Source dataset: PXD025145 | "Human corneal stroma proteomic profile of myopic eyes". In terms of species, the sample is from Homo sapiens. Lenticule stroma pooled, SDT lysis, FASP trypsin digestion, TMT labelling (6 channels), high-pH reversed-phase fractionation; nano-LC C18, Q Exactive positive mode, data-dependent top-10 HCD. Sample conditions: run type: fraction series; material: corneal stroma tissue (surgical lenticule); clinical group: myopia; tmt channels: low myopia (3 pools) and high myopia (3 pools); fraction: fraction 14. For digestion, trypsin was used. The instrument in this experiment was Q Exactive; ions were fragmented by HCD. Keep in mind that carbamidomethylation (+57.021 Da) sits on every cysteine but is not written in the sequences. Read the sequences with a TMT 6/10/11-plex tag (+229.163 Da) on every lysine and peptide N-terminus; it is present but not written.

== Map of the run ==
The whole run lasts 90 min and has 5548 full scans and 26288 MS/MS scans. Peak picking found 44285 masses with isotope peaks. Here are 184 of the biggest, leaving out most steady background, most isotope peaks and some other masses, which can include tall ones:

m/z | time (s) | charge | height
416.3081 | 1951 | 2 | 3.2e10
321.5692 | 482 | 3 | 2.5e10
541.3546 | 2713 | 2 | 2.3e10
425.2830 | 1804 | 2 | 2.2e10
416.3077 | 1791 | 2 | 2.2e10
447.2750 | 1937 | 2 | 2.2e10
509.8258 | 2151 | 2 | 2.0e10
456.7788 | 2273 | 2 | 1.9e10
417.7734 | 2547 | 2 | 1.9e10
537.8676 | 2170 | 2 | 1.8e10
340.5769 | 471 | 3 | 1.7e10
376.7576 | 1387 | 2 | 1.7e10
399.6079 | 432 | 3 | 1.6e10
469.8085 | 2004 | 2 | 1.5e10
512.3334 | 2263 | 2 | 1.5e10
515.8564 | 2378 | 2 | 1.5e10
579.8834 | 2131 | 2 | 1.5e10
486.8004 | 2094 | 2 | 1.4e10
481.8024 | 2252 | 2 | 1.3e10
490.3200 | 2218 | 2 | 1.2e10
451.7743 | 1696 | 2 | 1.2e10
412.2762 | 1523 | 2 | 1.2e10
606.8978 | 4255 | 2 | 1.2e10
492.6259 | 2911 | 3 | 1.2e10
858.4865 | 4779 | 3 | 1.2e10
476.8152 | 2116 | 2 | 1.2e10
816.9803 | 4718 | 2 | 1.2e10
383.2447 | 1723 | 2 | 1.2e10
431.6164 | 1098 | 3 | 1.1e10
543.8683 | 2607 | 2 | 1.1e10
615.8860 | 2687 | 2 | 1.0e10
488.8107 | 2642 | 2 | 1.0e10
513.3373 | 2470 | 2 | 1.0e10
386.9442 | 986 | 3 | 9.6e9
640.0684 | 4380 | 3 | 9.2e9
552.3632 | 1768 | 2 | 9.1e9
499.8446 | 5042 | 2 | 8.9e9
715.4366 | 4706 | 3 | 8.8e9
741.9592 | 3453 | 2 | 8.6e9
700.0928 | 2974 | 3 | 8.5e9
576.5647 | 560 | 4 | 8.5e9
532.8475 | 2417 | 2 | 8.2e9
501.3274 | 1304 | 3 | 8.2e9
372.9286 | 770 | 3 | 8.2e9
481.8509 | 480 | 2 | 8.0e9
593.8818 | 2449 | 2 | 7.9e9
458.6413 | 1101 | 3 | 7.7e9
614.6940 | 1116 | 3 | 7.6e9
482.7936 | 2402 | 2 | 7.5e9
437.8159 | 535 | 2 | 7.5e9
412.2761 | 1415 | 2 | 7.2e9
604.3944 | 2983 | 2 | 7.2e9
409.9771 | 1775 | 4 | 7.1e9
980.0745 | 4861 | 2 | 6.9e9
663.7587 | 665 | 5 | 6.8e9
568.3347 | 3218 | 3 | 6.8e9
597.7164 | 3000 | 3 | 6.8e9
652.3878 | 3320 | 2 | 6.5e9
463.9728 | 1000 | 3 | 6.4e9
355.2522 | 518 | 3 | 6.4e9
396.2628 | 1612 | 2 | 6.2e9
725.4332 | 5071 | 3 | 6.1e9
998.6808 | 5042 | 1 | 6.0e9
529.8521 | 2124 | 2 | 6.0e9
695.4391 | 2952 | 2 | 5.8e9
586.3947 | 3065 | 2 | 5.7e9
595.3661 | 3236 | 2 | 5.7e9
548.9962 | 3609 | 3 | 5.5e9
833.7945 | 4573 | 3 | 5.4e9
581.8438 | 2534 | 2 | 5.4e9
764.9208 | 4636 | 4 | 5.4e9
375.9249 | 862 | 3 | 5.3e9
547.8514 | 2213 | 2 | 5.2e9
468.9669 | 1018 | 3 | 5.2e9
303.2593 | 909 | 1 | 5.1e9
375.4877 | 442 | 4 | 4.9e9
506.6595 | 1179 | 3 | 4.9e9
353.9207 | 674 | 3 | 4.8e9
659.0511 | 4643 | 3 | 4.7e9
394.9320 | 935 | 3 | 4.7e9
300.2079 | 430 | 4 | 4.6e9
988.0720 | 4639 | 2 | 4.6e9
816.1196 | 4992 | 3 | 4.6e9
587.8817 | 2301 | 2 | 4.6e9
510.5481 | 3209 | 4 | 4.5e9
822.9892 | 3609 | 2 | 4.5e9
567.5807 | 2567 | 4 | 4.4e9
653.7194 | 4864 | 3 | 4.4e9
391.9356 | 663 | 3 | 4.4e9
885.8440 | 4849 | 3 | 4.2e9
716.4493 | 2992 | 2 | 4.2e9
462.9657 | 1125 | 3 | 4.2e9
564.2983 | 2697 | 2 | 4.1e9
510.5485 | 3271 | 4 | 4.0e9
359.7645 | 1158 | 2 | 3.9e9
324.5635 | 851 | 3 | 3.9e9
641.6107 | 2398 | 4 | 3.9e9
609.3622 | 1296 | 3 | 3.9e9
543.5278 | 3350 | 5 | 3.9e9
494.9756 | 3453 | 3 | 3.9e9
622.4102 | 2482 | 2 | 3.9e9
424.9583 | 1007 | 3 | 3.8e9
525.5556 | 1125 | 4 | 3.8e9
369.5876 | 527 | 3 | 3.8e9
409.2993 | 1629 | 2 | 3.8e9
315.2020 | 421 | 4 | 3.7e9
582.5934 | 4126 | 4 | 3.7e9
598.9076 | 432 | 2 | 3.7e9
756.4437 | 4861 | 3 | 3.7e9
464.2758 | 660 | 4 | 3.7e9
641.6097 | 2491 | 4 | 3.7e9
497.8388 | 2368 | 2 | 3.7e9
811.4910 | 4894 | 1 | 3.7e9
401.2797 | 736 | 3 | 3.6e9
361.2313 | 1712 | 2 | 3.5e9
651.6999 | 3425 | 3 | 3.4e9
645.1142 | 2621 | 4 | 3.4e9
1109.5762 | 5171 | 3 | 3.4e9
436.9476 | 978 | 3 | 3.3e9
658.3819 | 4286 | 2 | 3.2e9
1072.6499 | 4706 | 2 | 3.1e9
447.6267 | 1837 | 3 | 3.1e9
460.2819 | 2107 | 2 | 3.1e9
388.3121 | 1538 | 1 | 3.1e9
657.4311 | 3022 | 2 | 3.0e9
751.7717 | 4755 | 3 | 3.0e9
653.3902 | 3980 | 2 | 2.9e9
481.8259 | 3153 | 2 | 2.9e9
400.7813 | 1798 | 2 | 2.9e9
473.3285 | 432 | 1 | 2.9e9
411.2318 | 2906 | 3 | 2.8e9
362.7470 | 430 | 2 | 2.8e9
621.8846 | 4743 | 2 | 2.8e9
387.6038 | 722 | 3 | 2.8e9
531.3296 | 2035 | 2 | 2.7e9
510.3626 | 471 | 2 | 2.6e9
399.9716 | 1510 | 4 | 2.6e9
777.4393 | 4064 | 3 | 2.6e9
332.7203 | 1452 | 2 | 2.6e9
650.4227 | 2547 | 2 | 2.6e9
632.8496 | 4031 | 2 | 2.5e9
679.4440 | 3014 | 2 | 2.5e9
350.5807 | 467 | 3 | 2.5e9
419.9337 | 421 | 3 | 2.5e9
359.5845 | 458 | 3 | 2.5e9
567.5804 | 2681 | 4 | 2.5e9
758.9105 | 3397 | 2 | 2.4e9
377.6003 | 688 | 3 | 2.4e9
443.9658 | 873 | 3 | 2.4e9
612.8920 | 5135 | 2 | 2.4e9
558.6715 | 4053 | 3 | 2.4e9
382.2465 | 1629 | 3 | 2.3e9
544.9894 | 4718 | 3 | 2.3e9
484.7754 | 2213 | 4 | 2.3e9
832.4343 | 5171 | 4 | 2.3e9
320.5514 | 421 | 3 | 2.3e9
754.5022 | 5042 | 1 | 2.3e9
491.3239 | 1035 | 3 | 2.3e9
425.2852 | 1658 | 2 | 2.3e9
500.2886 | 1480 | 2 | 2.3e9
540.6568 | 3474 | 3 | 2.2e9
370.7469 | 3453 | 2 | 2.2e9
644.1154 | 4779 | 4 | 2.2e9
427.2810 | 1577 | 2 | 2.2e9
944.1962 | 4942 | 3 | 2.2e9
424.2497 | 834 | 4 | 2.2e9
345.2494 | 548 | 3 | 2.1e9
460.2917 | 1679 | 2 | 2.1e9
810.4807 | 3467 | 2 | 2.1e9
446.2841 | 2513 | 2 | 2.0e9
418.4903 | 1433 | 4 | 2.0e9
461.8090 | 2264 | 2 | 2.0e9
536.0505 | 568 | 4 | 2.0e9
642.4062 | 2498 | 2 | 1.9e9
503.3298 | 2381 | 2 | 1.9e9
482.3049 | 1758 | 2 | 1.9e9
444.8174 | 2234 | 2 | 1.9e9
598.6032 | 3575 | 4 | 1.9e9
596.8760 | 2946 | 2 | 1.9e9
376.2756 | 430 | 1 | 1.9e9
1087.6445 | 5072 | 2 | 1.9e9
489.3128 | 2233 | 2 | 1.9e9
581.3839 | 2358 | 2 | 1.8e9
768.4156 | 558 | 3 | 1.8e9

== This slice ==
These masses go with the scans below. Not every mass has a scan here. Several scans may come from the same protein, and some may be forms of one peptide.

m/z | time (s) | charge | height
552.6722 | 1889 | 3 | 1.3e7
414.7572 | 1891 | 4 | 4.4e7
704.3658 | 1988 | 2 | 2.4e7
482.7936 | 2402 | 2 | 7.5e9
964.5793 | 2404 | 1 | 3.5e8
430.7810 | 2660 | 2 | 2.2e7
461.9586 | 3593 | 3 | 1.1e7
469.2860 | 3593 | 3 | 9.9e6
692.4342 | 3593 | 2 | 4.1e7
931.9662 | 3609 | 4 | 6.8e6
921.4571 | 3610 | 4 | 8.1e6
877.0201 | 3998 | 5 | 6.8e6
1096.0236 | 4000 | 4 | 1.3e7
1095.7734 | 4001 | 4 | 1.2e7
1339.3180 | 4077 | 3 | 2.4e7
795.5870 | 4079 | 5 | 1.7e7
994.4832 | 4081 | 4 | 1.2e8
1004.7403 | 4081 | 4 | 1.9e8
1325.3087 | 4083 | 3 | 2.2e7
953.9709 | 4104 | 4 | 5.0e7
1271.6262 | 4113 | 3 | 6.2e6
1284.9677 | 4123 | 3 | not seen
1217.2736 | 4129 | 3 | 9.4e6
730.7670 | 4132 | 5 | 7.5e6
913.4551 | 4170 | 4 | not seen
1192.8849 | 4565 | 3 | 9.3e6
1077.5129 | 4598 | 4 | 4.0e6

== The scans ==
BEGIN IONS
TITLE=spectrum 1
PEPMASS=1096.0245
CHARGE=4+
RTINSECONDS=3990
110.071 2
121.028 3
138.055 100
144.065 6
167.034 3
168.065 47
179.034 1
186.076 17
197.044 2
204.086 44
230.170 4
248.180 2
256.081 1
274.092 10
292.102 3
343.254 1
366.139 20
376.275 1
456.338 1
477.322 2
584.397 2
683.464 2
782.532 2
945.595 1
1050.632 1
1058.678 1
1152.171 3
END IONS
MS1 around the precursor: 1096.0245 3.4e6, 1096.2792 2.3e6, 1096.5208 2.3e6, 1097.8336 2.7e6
Peptide: LLQVVYLHSNN[Glycan:HexNAc5Hex6NeuAc1]ITK at M+2 - 0.90
What each peak is:
ion	m/z
imm. H	110.071
ox HexNAc fragment	138.055
ox HexNAc fragment	144.065
ox HexNAc-2H2O	168.065
ox HexNAc-H2O	186.076
ox HexNAc	204.086
whole tag	230.170
ox NeuAc-H2O	274.092
ox NeuAc	292.102
b1	343.254
ox HexHexNAc	366.139
y1	376.275
b2	456.338
y2	477.322
b3	584.397
b4	683.464
b5	782.532
b6	945.595
Y0++	1050.632
b7	1058.678
Y1++	1152.171

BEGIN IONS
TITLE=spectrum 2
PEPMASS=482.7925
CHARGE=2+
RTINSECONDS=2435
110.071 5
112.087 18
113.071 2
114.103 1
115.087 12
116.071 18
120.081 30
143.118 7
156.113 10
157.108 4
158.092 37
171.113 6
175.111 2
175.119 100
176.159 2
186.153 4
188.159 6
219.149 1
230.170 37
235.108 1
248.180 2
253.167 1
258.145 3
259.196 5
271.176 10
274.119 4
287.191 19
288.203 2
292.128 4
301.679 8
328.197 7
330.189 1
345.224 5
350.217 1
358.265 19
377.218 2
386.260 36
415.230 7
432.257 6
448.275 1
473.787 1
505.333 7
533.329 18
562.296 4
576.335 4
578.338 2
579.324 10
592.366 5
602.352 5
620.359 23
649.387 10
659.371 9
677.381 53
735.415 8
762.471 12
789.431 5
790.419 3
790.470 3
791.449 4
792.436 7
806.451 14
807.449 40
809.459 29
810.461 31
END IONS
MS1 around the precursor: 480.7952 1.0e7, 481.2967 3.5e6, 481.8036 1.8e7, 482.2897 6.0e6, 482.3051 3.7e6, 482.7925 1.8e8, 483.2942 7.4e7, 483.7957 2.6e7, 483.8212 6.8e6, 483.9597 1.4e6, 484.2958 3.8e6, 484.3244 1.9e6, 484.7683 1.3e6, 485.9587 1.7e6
Peptide: GVFSGLR - 0.99
What each peak is:
ion	m/z
imm. R-NH3	112.087
imm. F	120.081
int GL-CO	143.118
y1-H2O	157.108
y1-NH3	158.092
int GL	171.113
y1	175.119
whole tag	230.170
int FS	235.108
int SGL	258.145
a1	259.196
y2-NH3	271.176
int FSG-H2O	274.119
b1	287.191
y2	288.203
int FSG	292.128
y3-NH3	328.197
y3	345.224
a2	358.265
b2	386.260
y4-NH3	415.230
y4	432.257
precursor-H2O++	473.787
a3	505.333
b3	533.329
y5-NH3	562.296
y5	579.324
a4	592.366
b4-H2O	602.352
b4	620.359
a5	649.387
b5-H2O	659.371
b5	677.381
a6	762.471
b6	790.470

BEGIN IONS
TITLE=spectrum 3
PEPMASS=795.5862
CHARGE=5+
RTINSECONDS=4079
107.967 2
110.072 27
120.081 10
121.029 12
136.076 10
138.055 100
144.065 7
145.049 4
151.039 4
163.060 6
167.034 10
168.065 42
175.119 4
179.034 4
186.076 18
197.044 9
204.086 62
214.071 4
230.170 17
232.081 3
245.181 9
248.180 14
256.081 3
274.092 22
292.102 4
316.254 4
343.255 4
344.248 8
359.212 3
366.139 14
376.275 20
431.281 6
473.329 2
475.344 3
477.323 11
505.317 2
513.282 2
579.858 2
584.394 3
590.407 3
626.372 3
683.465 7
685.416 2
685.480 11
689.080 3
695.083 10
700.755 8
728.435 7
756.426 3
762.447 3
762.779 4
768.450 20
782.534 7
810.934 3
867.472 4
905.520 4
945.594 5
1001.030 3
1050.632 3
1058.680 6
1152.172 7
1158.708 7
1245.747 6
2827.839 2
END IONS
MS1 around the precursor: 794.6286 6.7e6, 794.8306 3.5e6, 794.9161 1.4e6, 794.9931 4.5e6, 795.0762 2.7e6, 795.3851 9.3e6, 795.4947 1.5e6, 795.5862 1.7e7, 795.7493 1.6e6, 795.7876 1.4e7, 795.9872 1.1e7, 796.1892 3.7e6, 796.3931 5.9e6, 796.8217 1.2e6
Peptide: LLQVVYLHSNN[Glycan:HexNAc3Hex6NeuAc1]ITK at M+1 - 0.90
What each peak is:
ion	m/z
imm. H	110.072
imm. Y	136.076
ox HexNAc fragment	138.055
ox HexNAc fragment	144.065
ox HexNAc-2H2O	168.065
ox HexNAc-H2O	186.076
ox HexNAc	204.086
whole tag	230.170
ox NeuAc-H2O	274.092
ox NeuAc	292.102
b1	343.255
ox HexHexNAc	366.139
y1	376.275
y2	477.323
y7-NH3++	513.282
b3	584.394
y3	590.407
b4	683.465
Y0+++	700.755
Y1+++	768.450
b5	782.534
y6	905.520
b6	945.594
Y0++	1050.632
b7	1058.680
Y1++	1152.172

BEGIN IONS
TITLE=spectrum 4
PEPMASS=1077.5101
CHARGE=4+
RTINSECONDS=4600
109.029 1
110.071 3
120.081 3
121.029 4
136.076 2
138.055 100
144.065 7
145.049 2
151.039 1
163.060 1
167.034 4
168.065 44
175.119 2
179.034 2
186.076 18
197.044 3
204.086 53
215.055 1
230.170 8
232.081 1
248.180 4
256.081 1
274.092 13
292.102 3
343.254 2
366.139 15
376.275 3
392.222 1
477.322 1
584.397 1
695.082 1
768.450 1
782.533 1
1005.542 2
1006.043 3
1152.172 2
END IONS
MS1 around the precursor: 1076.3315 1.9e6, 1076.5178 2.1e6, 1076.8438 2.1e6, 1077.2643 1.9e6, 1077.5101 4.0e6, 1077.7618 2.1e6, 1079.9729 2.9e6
Peptide: unknown

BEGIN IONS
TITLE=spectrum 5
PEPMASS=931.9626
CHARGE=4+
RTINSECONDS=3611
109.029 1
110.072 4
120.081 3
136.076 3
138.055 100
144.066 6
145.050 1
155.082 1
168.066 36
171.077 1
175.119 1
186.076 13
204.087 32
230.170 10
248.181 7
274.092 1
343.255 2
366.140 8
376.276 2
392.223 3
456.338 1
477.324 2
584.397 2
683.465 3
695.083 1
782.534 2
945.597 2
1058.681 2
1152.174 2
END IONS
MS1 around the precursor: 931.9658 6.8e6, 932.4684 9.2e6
Peptide: unidentified

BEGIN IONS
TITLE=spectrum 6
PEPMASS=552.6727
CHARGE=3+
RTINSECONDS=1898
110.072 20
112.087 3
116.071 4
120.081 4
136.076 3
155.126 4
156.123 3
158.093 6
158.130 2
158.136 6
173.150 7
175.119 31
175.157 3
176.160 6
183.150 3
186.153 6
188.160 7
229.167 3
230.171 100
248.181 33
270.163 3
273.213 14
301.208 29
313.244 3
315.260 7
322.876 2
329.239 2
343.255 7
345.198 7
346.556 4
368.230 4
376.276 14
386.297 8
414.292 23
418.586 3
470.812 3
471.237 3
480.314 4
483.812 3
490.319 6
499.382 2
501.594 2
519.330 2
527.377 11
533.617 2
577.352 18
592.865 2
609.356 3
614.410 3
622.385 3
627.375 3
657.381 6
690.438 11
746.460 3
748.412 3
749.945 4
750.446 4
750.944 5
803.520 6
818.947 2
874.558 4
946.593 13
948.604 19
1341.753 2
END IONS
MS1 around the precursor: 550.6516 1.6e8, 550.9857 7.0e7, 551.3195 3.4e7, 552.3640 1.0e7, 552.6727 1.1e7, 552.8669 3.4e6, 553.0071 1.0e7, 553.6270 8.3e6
Peptide: IHEKAFSPLR - 0.99
What each peak is:
ion	m/z
imm. H	110.072
imm. R-NH3	112.087
imm. F	120.081
y1-NH3	158.093
y1	175.119
whole tag	230.171
a1	315.260
b1	343.255
y3-NH3	368.230
b2	480.314
b4++	483.812
b5++	519.330
b6++	592.865
b3	609.356
b7-H2O++	627.375
y9++	657.381
b4-H2O	948.604

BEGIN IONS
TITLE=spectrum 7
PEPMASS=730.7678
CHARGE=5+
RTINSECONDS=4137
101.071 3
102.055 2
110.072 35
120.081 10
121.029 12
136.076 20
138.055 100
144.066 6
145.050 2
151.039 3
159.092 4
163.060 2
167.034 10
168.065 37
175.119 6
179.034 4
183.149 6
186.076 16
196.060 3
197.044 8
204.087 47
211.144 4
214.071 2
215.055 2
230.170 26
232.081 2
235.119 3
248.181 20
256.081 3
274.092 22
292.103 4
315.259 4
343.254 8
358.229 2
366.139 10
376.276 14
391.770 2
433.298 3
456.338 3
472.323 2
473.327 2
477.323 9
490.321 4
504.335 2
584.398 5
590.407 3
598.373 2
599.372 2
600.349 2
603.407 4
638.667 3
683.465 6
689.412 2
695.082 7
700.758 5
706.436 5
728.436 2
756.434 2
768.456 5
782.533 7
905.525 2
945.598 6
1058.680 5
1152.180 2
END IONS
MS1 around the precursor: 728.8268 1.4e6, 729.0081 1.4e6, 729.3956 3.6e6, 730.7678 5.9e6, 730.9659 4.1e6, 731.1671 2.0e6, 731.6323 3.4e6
Peptide: LLQVVYLHSNN[Glycan:HexNAc3Hex4NeuAc1]ITK at M+1 - 0.90
What each peak is:
ion	m/z
imm. Q	101.071
imm. H	110.072
imm. Y	136.076
ox HexNAc fragment	138.055
ox HexNAc fragment	144.066
ox HexNAc-2H2O	168.065
ox HexNAc-H2O	186.076
ox HexNAc	204.087
whole tag	230.170
ox NeuAc-H2O	274.092
ox NeuAc	292.103
a1	315.259
b1	343.254
ox HexHexNAc	366.139
y1	376.276
b2	456.338
y2	477.323
b3	584.398
y3	590.407
b8++	598.373
b4	683.465
Y0+++	700.758
Y1+++	768.456
b5	782.533
y6	905.525
b6	945.598
b7	1058.680
Y1++	1152.180

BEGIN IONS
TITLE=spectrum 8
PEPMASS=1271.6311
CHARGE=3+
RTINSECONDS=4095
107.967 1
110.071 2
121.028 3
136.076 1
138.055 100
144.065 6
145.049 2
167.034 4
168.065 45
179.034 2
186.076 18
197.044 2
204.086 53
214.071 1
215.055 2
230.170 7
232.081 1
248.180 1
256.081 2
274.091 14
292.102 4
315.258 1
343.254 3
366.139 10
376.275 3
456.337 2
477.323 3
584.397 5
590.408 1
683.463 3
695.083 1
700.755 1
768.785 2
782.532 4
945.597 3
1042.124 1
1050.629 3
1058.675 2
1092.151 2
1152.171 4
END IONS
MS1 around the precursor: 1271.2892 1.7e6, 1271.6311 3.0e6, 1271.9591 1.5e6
Peptide: LLQVVYLHSNN[Glycan:HexNAc3Hex5NeuAc1]ITK at M+2 - 0.90
What each peak is:
ion	m/z
imm. H	110.071
imm. Y	136.076
ox HexNAc fragment	138.055
ox HexNAc fragment	144.065
ox HexNAc-2H2O	168.065
ox HexNAc-H2O	186.076
ox HexNAc	204.086
whole tag	230.170
ox NeuAc-H2O	274.091
ox NeuAc	292.102
a1	315.258
b1	343.254
ox HexHexNAc	366.139
y1	376.275
b2	456.337
y2	477.323
b3	584.397
y3	590.408
b4	683.463
Y0+++	700.755
b5	782.532
b6	945.597
Y0++	1050.629
b7	1058.675
Y1++	1152.171

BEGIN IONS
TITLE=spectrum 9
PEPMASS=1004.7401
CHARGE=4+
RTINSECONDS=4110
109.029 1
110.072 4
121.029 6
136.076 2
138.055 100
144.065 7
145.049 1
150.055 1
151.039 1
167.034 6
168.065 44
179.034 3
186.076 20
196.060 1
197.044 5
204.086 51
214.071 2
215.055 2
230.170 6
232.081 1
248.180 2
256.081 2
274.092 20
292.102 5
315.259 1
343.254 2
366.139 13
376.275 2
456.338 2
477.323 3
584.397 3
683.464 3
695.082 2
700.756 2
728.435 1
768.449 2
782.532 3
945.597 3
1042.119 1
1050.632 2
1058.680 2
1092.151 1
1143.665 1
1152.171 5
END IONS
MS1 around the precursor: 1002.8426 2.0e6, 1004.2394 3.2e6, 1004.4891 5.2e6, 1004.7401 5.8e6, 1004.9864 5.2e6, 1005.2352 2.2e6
Peptide: LLQVVYLHSNN[Glycan:HexNAc4Hex5NeuAc1]ITK at M+2 - 0.90
What each peak is:
ion	m/z
imm. H	110.072
imm. Y	136.076
ox HexNAc fragment	138.055
ox HexNAc fragment	144.065
ox HexNAc-2H2O	168.065
ox HexNAc-H2O	186.076
ox HexNAc	204.086
whole tag	230.170
ox NeuAc-H2O	274.092
ox NeuAc	292.102
a1	315.259
b1	343.254
ox HexHexNAc	366.139
y1	376.275
b2	456.338
y2	477.323
b3	584.397
b4	683.464
Y0+++	700.756
Y1+++	768.449
b5	782.532
b6	945.597
Y0++	1050.632
b7	1058.680
Y1++	1152.171

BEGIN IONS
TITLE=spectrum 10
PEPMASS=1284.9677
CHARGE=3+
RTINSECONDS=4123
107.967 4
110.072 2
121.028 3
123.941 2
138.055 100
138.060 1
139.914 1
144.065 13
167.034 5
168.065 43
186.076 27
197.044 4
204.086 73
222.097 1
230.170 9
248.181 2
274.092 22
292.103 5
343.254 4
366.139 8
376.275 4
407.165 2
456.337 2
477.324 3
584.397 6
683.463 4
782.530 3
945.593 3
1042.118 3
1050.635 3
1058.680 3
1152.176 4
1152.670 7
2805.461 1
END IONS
Peptide: LLQVVYLHSNN[Glycan:HexNAc4Hex4NeuAc1]ITK at M+1 - 0.90
What each peak is:
ion	m/z
imm. H	110.072
ox HexNAc fragment	138.055
ox HexNAc fragment	144.065
ox HexNAc-2H2O	168.065
ox HexNAc-H2O	186.076
ox HexNAc	204.086
whole tag	230.170
ox NeuAc-H2O	274.092
ox NeuAc	292.103
b1	343.254
ox HexHexNAc	366.139
y1	376.275
b2	456.337
y2	477.324
b3	584.397
b4	683.463
b5	782.530
b6	945.593
Y0++	1050.635
b7	1058.680
Y1++	1152.176
Y1++ isotope	1152.670

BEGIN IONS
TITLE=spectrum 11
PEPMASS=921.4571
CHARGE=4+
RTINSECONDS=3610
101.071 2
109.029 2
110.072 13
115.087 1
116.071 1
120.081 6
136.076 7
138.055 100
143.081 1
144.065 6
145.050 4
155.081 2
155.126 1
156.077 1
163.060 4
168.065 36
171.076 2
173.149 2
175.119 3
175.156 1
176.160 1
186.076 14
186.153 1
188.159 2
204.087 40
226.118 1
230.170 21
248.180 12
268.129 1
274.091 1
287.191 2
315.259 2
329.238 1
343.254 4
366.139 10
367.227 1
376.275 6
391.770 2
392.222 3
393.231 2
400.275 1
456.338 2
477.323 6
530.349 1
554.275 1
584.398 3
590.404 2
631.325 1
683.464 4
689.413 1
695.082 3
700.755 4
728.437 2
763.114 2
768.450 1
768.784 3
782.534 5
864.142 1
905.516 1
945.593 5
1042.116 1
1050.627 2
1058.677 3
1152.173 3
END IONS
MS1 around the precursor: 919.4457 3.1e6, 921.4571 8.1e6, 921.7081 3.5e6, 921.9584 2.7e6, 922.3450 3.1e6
Peptide: LLQVVYLHSNN[Glycan:HexNAc3Hex6]ITK at M+1 - 0.90
What each peak is:
ion	m/z
imm. Q	101.071
imm. H	110.072
imm. Y	136.076
ox HexNAc fragment	138.055
ox HexNAc fragment	144.065
ox HexNAc-2H2O	168.065
ox HexNAc-H2O	186.076
ox HexNAc	204.087
whole tag	230.170
y3-NH3++	287.191
a1	315.259
b1	343.254
ox HexHexNAc	366.139
y1	376.275
b2	456.338
y2	477.323
b3	584.398
y3	590.404
b4	683.464
Y0+++	700.755
Y1+++	768.450
Y1+++ isotope	768.784
b5	782.534
y6	905.516
b6	945.593
Y0++	1050.627
b7	1058.677
Y1++	1152.173

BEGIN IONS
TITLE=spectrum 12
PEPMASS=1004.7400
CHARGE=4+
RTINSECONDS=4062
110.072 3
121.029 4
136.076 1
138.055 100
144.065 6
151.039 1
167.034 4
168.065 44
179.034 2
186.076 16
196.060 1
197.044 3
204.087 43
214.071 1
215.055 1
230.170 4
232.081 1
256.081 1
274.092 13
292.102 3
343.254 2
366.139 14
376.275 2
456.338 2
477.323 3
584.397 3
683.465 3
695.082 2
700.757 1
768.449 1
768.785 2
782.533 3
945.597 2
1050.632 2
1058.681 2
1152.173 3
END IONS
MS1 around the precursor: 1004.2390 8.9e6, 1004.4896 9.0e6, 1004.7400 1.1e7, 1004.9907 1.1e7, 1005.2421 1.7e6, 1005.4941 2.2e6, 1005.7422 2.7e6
Peptide: LLQVVYLHSNN[Glycan:HexNAc4Hex5NeuAc1]ITK at M+2 - 0.90
What each peak is:
ion	m/z
imm. H	110.072
imm. Y	136.076
ox HexNAc fragment	138.055
ox HexNAc fragment	144.065
ox HexNAc-2H2O	168.065
ox HexNAc-H2O	186.076
ox HexNAc	204.087
whole tag	230.170
ox NeuAc-H2O	274.092
ox NeuAc	292.102
b1	343.254
ox HexHexNAc	366.139
y1	376.275
b2	456.338
y2	477.323
b3	584.397
b4	683.465
Y0+++	700.757
Y1+++	768.449
Y1+++ isotope	768.785
b5	782.533
b6	945.597
Y0++	1050.632
b7	1058.681
Y1++	1152.173

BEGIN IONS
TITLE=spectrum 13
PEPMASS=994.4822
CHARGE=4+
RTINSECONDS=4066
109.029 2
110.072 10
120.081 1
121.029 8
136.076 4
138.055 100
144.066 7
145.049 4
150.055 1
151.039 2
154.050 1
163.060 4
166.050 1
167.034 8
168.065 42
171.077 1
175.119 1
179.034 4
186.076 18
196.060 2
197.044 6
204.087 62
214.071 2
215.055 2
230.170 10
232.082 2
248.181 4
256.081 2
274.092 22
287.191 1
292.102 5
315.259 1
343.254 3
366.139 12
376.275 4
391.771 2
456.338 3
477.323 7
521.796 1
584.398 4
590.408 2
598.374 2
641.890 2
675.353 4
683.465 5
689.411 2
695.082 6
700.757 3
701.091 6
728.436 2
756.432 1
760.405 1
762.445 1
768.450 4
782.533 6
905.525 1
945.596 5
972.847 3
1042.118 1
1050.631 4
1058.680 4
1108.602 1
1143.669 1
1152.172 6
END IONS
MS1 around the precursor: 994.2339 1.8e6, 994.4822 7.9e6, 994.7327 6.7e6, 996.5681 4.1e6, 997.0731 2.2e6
Peptide: LLQVVYLHSNN[Glycan:HexNAc3Hex6NeuAc1]ITK at M+2 - 0.90
What each peak is:
ion	m/z
imm. H	110.072
imm. Y	136.076
ox HexNAc fragment	138.055
ox HexNAc fragment	144.066
ox HexNAc-2H2O	168.065
ox HexNAc-H2O	186.076
ox HexNAc	204.087
whole tag	230.170
ox NeuAc-H2O	274.092
y3-NH3++	287.191
ox NeuAc	292.102
a1	315.259
b1	343.254
ox HexHexNAc	366.139
y1	376.275
b2	456.338
y2	477.323
y7++	521.796
b3	584.398
y3	590.408
b8++	598.374
b9++	641.890
b4	683.465
Y0+++	700.757
Y0+++ isotope	701.091
Y1+++	768.450
b5	782.533
y6	905.525
b6	945.596
Y0++	1050.631
b7	1058.680
Y1++	1152.172

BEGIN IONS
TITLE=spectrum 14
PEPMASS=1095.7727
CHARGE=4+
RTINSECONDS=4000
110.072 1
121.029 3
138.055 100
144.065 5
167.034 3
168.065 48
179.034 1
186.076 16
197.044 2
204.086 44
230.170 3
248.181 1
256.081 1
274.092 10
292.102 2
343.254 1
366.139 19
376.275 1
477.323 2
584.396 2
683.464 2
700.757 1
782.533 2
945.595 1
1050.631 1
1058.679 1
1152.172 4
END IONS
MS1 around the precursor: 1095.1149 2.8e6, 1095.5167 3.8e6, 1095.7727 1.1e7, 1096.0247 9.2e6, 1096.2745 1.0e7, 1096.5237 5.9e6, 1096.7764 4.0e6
Peptide: LLQVVYLHSNN[Glycan:HexNAc5Hex6NeuAc1]ITK at M+1 - 0.90
What each peak is:
ion	m/z
imm. H	110.072
ox HexNAc fragment	138.055
ox HexNAc fragment	144.065
ox HexNAc-2H2O	168.065
ox HexNAc-H2O	186.076
ox HexNAc	204.086
whole tag	230.170
ox NeuAc-H2O	274.092
ox NeuAc	292.102
b1	343.254
ox HexHexNAc	366.139
y1	376.275
y2	477.323
b3	584.396
b4	683.464
Y0+++	700.757
b5	782.533
b6	945.595
Y0++	1050.631
b7	1058.679
Y1++	1152.172

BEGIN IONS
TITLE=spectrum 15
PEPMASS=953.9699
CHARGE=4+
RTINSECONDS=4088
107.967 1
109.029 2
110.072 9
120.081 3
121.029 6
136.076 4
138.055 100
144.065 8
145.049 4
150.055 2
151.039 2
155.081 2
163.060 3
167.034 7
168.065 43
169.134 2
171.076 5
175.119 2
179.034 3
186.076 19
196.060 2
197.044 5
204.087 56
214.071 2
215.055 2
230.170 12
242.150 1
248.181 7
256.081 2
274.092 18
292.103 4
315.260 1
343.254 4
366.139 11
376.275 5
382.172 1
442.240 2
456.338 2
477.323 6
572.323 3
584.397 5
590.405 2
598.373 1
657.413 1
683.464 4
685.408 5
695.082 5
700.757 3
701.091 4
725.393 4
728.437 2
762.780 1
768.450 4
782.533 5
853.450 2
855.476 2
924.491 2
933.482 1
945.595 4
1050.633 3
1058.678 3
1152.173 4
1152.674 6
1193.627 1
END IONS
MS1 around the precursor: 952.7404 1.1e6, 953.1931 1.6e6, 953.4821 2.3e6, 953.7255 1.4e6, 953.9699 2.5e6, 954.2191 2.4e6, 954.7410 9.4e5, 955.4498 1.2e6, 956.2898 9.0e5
Peptide: LLQVVYLHSNN[Glycan:HexNAc3Hex5NeuAc1]ITK at M+2 - 0.90
What each peak is:
ion	m/z
imm. H	110.072
imm. Y	136.076
ox HexNAc fragment	138.055
ox HexNAc fragment	144.065
ox HexNAc-2H2O	168.065
ox HexNAc-H2O	186.076
ox HexNAc	204.087
whole tag	230.170
int LQ	242.150
ox NeuAc-H2O	274.092
ox NeuAc	292.103
a1	315.260
b1	343.254
ox HexHexNAc	366.139
y1	376.275
b2	456.338
y2	477.323
b3	584.397
y3	590.405
b8++	598.373
b4	683.464
Y0+++	700.757
Y0+++ isotope	701.091
Y1+++	768.450
b5	782.533
b6	945.595
Y0++	1050.633
b7	1058.678
Y1++	1152.173
Y1++ isotope	1152.674

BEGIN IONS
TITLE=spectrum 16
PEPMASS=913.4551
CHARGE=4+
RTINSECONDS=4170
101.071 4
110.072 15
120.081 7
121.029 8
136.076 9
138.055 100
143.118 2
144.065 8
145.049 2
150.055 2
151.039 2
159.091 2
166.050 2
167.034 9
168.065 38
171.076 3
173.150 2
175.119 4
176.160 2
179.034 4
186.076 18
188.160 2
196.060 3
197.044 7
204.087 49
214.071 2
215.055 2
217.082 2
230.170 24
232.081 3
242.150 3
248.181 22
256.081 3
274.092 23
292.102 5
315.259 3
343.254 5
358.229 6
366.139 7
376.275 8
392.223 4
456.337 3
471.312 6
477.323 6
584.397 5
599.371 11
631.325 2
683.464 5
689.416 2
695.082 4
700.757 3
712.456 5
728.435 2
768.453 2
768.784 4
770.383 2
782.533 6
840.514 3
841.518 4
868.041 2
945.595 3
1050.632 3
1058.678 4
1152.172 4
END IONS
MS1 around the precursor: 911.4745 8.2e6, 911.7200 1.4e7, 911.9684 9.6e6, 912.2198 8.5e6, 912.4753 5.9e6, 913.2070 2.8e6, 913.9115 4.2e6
Peptide: LLQVVYLHSNN[Glycan:HexNAc3Hex4NeuAc1]ITK at M+2 - 0.90
What each peak is:
ion	m/z
imm. Q	101.071
imm. H	110.072
imm. Y	136.076
ox HexNAc fragment	138.055
ox HexNAc fragment	144.065
ox HexNAc-2H2O	168.065
ox HexNAc-H2O	186.076
ox HexNAc	204.087
whole tag	230.170
int LQ	242.150
ox NeuAc-H2O	274.092
ox NeuAc	292.102
a1	315.259
b1	343.254
ox HexHexNAc	366.139
y1	376.275
b2	456.337
y2	477.323
b3	584.397
b4	683.464
Y0+++	700.757
Y1+++	768.453
Y1+++ isotope	768.784
b5	782.533
b6	945.595
Y0++	1050.632
b7	1058.678
Y1++	1152.172

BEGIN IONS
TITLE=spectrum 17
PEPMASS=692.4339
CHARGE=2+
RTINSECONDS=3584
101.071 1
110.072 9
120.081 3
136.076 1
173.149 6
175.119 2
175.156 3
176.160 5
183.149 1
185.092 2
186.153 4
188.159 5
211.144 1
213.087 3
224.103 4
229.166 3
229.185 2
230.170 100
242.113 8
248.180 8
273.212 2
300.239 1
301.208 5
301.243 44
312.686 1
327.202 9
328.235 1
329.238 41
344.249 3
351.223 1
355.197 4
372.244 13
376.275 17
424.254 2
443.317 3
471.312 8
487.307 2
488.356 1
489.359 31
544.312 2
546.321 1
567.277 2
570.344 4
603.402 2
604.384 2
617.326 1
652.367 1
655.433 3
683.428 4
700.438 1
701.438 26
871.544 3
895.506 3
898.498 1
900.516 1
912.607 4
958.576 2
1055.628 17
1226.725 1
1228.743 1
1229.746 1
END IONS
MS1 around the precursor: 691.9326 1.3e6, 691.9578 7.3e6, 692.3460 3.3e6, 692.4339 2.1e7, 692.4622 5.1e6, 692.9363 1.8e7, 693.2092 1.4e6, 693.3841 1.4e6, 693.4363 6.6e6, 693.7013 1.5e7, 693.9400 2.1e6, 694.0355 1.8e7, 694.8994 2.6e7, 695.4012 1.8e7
Peptide: VPSGLPDLK - 0.99
What each peak is:
ion	m/z
int LP-CO	183.149
int PS	185.092
int LP	211.144
int PD	213.087
int PSG-H2O	224.103
whole tag	230.170
int PSG	242.113
a1	301.243
b1	329.238
y4++	351.223
int PSGL	355.197
y1	376.275
y2	489.359
int PSGLPD	567.277
b4	570.344
y3	604.384
a5	655.433
b5	683.428
y4	701.438
y6	871.544
b7	895.506
y7	958.576
y8	1055.628

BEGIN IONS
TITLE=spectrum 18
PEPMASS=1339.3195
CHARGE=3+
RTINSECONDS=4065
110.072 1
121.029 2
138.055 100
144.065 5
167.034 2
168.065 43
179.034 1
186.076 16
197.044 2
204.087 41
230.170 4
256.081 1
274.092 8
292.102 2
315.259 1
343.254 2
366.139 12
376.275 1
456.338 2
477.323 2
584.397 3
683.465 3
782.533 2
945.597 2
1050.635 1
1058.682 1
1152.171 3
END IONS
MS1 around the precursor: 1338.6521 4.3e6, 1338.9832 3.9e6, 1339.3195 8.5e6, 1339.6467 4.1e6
Peptide: LLQVVYLHSNN[Glycan:HexNAc4Hex5NeuAc1]ITK at M+2 - 0.90
What each peak is:
ion	m/z
imm. H	110.072
ox HexNAc fragment	138.055
ox HexNAc fragment	144.065
ox HexNAc-2H2O	168.065
ox HexNAc-H2O	186.076
ox HexNAc	204.087
whole tag	230.170
ox NeuAc-H2O	274.092
ox NeuAc	292.102
a1	315.259
b1	343.254
ox HexHexNAc	366.139
y1	376.275
b2	456.338
y2	477.323
b3	584.397
b4	683.465
b5	782.533
b6	945.597
Y0++	1050.635
b7	1058.682
Y1++	1152.171

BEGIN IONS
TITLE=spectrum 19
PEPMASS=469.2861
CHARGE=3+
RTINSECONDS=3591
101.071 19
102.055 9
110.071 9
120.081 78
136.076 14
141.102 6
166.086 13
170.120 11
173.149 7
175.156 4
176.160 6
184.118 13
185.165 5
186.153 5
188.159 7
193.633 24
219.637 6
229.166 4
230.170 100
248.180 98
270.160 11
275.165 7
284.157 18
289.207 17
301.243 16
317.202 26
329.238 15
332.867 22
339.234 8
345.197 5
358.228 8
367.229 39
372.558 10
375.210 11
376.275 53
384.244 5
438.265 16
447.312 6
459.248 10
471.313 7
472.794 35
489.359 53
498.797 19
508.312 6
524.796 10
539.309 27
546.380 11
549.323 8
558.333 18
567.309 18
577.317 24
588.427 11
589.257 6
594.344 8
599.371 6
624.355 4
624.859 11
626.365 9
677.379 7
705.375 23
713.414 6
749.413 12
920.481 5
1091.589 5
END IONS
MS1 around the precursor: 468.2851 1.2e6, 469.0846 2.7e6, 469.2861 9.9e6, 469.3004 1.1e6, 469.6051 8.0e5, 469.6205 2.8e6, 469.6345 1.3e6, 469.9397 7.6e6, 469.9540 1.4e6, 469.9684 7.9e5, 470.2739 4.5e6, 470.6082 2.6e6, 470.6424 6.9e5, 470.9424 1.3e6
Against scan 17, this peptide measures about 21.98 Da heavier. The peaks in common include that scan's b1, y1 and y2. Moved by the same mass: that scan's y3 to 626.365.
Peptide: VPSGLPDLK, carrying a sodium ion in place of a proton (+21.982 Da) at an undetermined site - 0.90
What each peak is:
ion	m/z
whole tag	230.170
a1	301.243
b1	329.238
y1	376.275
y6-H2O++	438.265
y2	489.359
y8++	539.309
y3	626.365

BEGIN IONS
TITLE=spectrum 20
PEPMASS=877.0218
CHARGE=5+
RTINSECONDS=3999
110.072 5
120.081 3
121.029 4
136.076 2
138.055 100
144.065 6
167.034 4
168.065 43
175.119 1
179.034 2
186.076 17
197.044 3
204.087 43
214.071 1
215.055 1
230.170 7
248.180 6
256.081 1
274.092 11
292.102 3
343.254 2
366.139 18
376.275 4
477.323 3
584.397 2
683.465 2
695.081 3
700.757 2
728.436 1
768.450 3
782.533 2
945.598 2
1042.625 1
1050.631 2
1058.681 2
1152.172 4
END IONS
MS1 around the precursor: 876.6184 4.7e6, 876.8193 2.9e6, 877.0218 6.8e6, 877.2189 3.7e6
Peptide: LLQVVYLHSNN[Glycan:HexNAc5Hex6NeuAc1]ITK at M+2 - 0.90
What each peak is:
ion	m/z
imm. H	110.072
imm. Y	136.076
ox HexNAc fragment	138.055
ox HexNAc fragment	144.065
ox HexNAc-2H2O	168.065
ox HexNAc-H2O	186.076
ox HexNAc	204.087
whole tag	230.170
ox NeuAc-H2O	274.092
ox NeuAc	292.102
b1	343.254
ox HexHexNAc	366.139
y1	376.275
y2	477.323
b3	584.397
b4	683.465
Y0+++	700.757
Y1+++	768.450
b5	782.533
b6	945.598
Y0++	1050.631
b7	1058.681
Y1++	1152.172

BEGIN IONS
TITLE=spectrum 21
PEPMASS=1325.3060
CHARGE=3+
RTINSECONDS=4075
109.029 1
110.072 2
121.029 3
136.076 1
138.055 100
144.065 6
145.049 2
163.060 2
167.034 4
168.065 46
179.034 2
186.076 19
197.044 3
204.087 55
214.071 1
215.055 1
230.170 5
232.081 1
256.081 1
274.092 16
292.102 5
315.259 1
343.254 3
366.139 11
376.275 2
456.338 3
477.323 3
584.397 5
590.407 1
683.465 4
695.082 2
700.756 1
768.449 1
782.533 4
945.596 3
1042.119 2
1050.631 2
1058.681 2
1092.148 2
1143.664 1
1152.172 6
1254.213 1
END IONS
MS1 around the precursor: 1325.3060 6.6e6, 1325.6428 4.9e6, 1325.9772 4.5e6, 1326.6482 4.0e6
Peptide: LLQVVYLHSNN[Glycan:HexNAc3Hex6NeuAc1]ITK at M+1 - 0.90
What each peak is:
ion	m/z
imm. H	110.072
imm. Y	136.076
ox HexNAc fragment	138.055
ox HexNAc fragment	144.065
ox HexNAc-2H2O	168.065
ox HexNAc-H2O	186.076
ox HexNAc	204.087
whole tag	230.170
ox NeuAc-H2O	274.092
ox NeuAc	292.102
a1	315.259
b1	343.254
ox HexHexNAc	366.139
y1	376.275
b2	456.338
y2	477.323
b3	584.397
y3	590.407
b4	683.465
Y0+++	700.756
Y1+++	768.449
b5	782.533
b6	945.596
Y0++	1050.631
b7	1058.681
Y1++	1152.172

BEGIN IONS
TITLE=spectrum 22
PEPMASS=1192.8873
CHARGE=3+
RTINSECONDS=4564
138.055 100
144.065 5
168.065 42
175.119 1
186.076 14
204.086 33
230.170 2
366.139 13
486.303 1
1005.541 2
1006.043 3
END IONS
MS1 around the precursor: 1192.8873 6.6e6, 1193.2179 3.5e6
Peptide: no peptide assigned

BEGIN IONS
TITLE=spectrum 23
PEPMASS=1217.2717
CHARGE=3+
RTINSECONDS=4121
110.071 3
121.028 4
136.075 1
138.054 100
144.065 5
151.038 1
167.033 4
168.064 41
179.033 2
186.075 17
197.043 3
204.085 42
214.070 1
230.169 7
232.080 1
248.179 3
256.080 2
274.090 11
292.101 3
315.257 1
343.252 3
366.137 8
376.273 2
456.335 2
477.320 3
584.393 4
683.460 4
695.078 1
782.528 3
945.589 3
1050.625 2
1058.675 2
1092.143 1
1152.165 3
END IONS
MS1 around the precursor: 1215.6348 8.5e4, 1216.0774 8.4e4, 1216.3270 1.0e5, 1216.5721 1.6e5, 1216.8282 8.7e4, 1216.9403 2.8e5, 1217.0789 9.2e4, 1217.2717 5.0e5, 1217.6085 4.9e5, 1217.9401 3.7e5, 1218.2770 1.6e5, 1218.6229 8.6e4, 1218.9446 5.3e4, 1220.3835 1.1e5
Peptide: LLQVVYLHSNN[Glycan:HexNAc3Hex4NeuAc1]ITK at M+1 - 0.90
What each peak is:
ion	m/z
imm. H	110.071
imm. Y	136.075
ox HexNAc fragment	138.054
ox HexNAc fragment	144.065
ox HexNAc-2H2O	168.064
ox HexNAc-H2O	186.075
ox HexNAc	204.085
whole tag	230.169
ox NeuAc-H2O	274.090
ox NeuAc	292.101
a1	315.257
b1	343.252
ox HexHexNAc	366.137
y1	376.273
b2	456.335
y2	477.320
b3	584.393
b4	683.460
b5	782.528
b6	945.589
Y0++	1050.625
b7	1058.675
Y1++	1152.165

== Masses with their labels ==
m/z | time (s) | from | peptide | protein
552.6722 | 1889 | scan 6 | IHEKAFSPLR | BGN
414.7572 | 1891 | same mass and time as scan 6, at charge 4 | IHEKAFSPLR | BGN
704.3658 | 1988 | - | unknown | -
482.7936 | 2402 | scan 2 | GVFSGLR | BGN (or a close relative)
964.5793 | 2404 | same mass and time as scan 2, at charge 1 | GVFSGLR | BGN (or a close relative)
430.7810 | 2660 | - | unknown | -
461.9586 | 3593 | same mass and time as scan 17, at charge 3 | VPSGLPDLK | BGN
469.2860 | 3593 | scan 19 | VPSGLPDLK plus a sodium ion in place of a proton (+21.982 Da), site not determined | BGN
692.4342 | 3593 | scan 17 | VPSGLPDLK | BGN
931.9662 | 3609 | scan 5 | unknown | -
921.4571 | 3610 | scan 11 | LLQVVYLHSNN[Glycan:HexNAc3Hex6]ITK at M+1 | BGN
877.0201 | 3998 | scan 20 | LLQVVYLHSNN[Glycan:HexNAc5Hex6NeuAc1]ITK at M+2 | BGN
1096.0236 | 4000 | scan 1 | LLQVVYLHSNN[Glycan:HexNAc5Hex6NeuAc1]ITK at M+2 | BGN
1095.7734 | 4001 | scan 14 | LLQVVYLHSNN[Glycan:HexNAc5Hex6NeuAc1]ITK at M+1 | BGN
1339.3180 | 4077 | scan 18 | LLQVVYLHSNN[Glycan:HexNAc4Hex5NeuAc1]ITK at M+2 | BGN
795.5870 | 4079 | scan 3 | LLQVVYLHSNN[Glycan:HexNAc3Hex6NeuAc1]ITK at M+1 | BGN
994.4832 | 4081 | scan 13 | LLQVVYLHSNN[Glycan:HexNAc3Hex6NeuAc1]ITK at M+2 | BGN
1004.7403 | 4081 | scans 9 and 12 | LLQVVYLHSNN[Glycan:HexNAc4Hex5NeuAc1]ITK at M+2 | BGN
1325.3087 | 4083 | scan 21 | LLQVVYLHSNN[Glycan:HexNAc3Hex6NeuAc1]ITK at M+1 | BGN
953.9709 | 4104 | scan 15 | LLQVVYLHSNN[Glycan:HexNAc3Hex5NeuAc1]ITK at M+2 | BGN
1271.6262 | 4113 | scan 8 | LLQVVYLHSNN[Glycan:HexNAc3Hex5NeuAc1]ITK at M+2 | BGN
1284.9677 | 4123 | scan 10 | LLQVVYLHSNN[Glycan:HexNAc4Hex4NeuAc1]ITK at M+1 | BGN
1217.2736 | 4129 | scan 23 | LLQVVYLHSNN[Glycan:HexNAc3Hex4NeuAc1]ITK at M+1 | BGN
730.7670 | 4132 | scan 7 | LLQVVYLHSNN[Glycan:HexNAc3Hex4NeuAc1]ITK at M+1 | BGN
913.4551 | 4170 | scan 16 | LLQVVYLHSNN[Glycan:HexNAc3Hex4NeuAc1]ITK at M+2 | BGN
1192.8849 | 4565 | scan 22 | unknown | -
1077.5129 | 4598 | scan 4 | unknown | -

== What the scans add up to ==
- Scans 1, 2, 3, 6, 7, 8, 9, 10, 11, 12, 13, 14, 15, 16, 17, 18, 19, 20, 21 and 23: 4 peptides of Biglycan (BGN, P21810). These scans cover residues 129-138, 177-183 and 292-314 of its 368 residues. 1 of the peptides could also come from a close relative.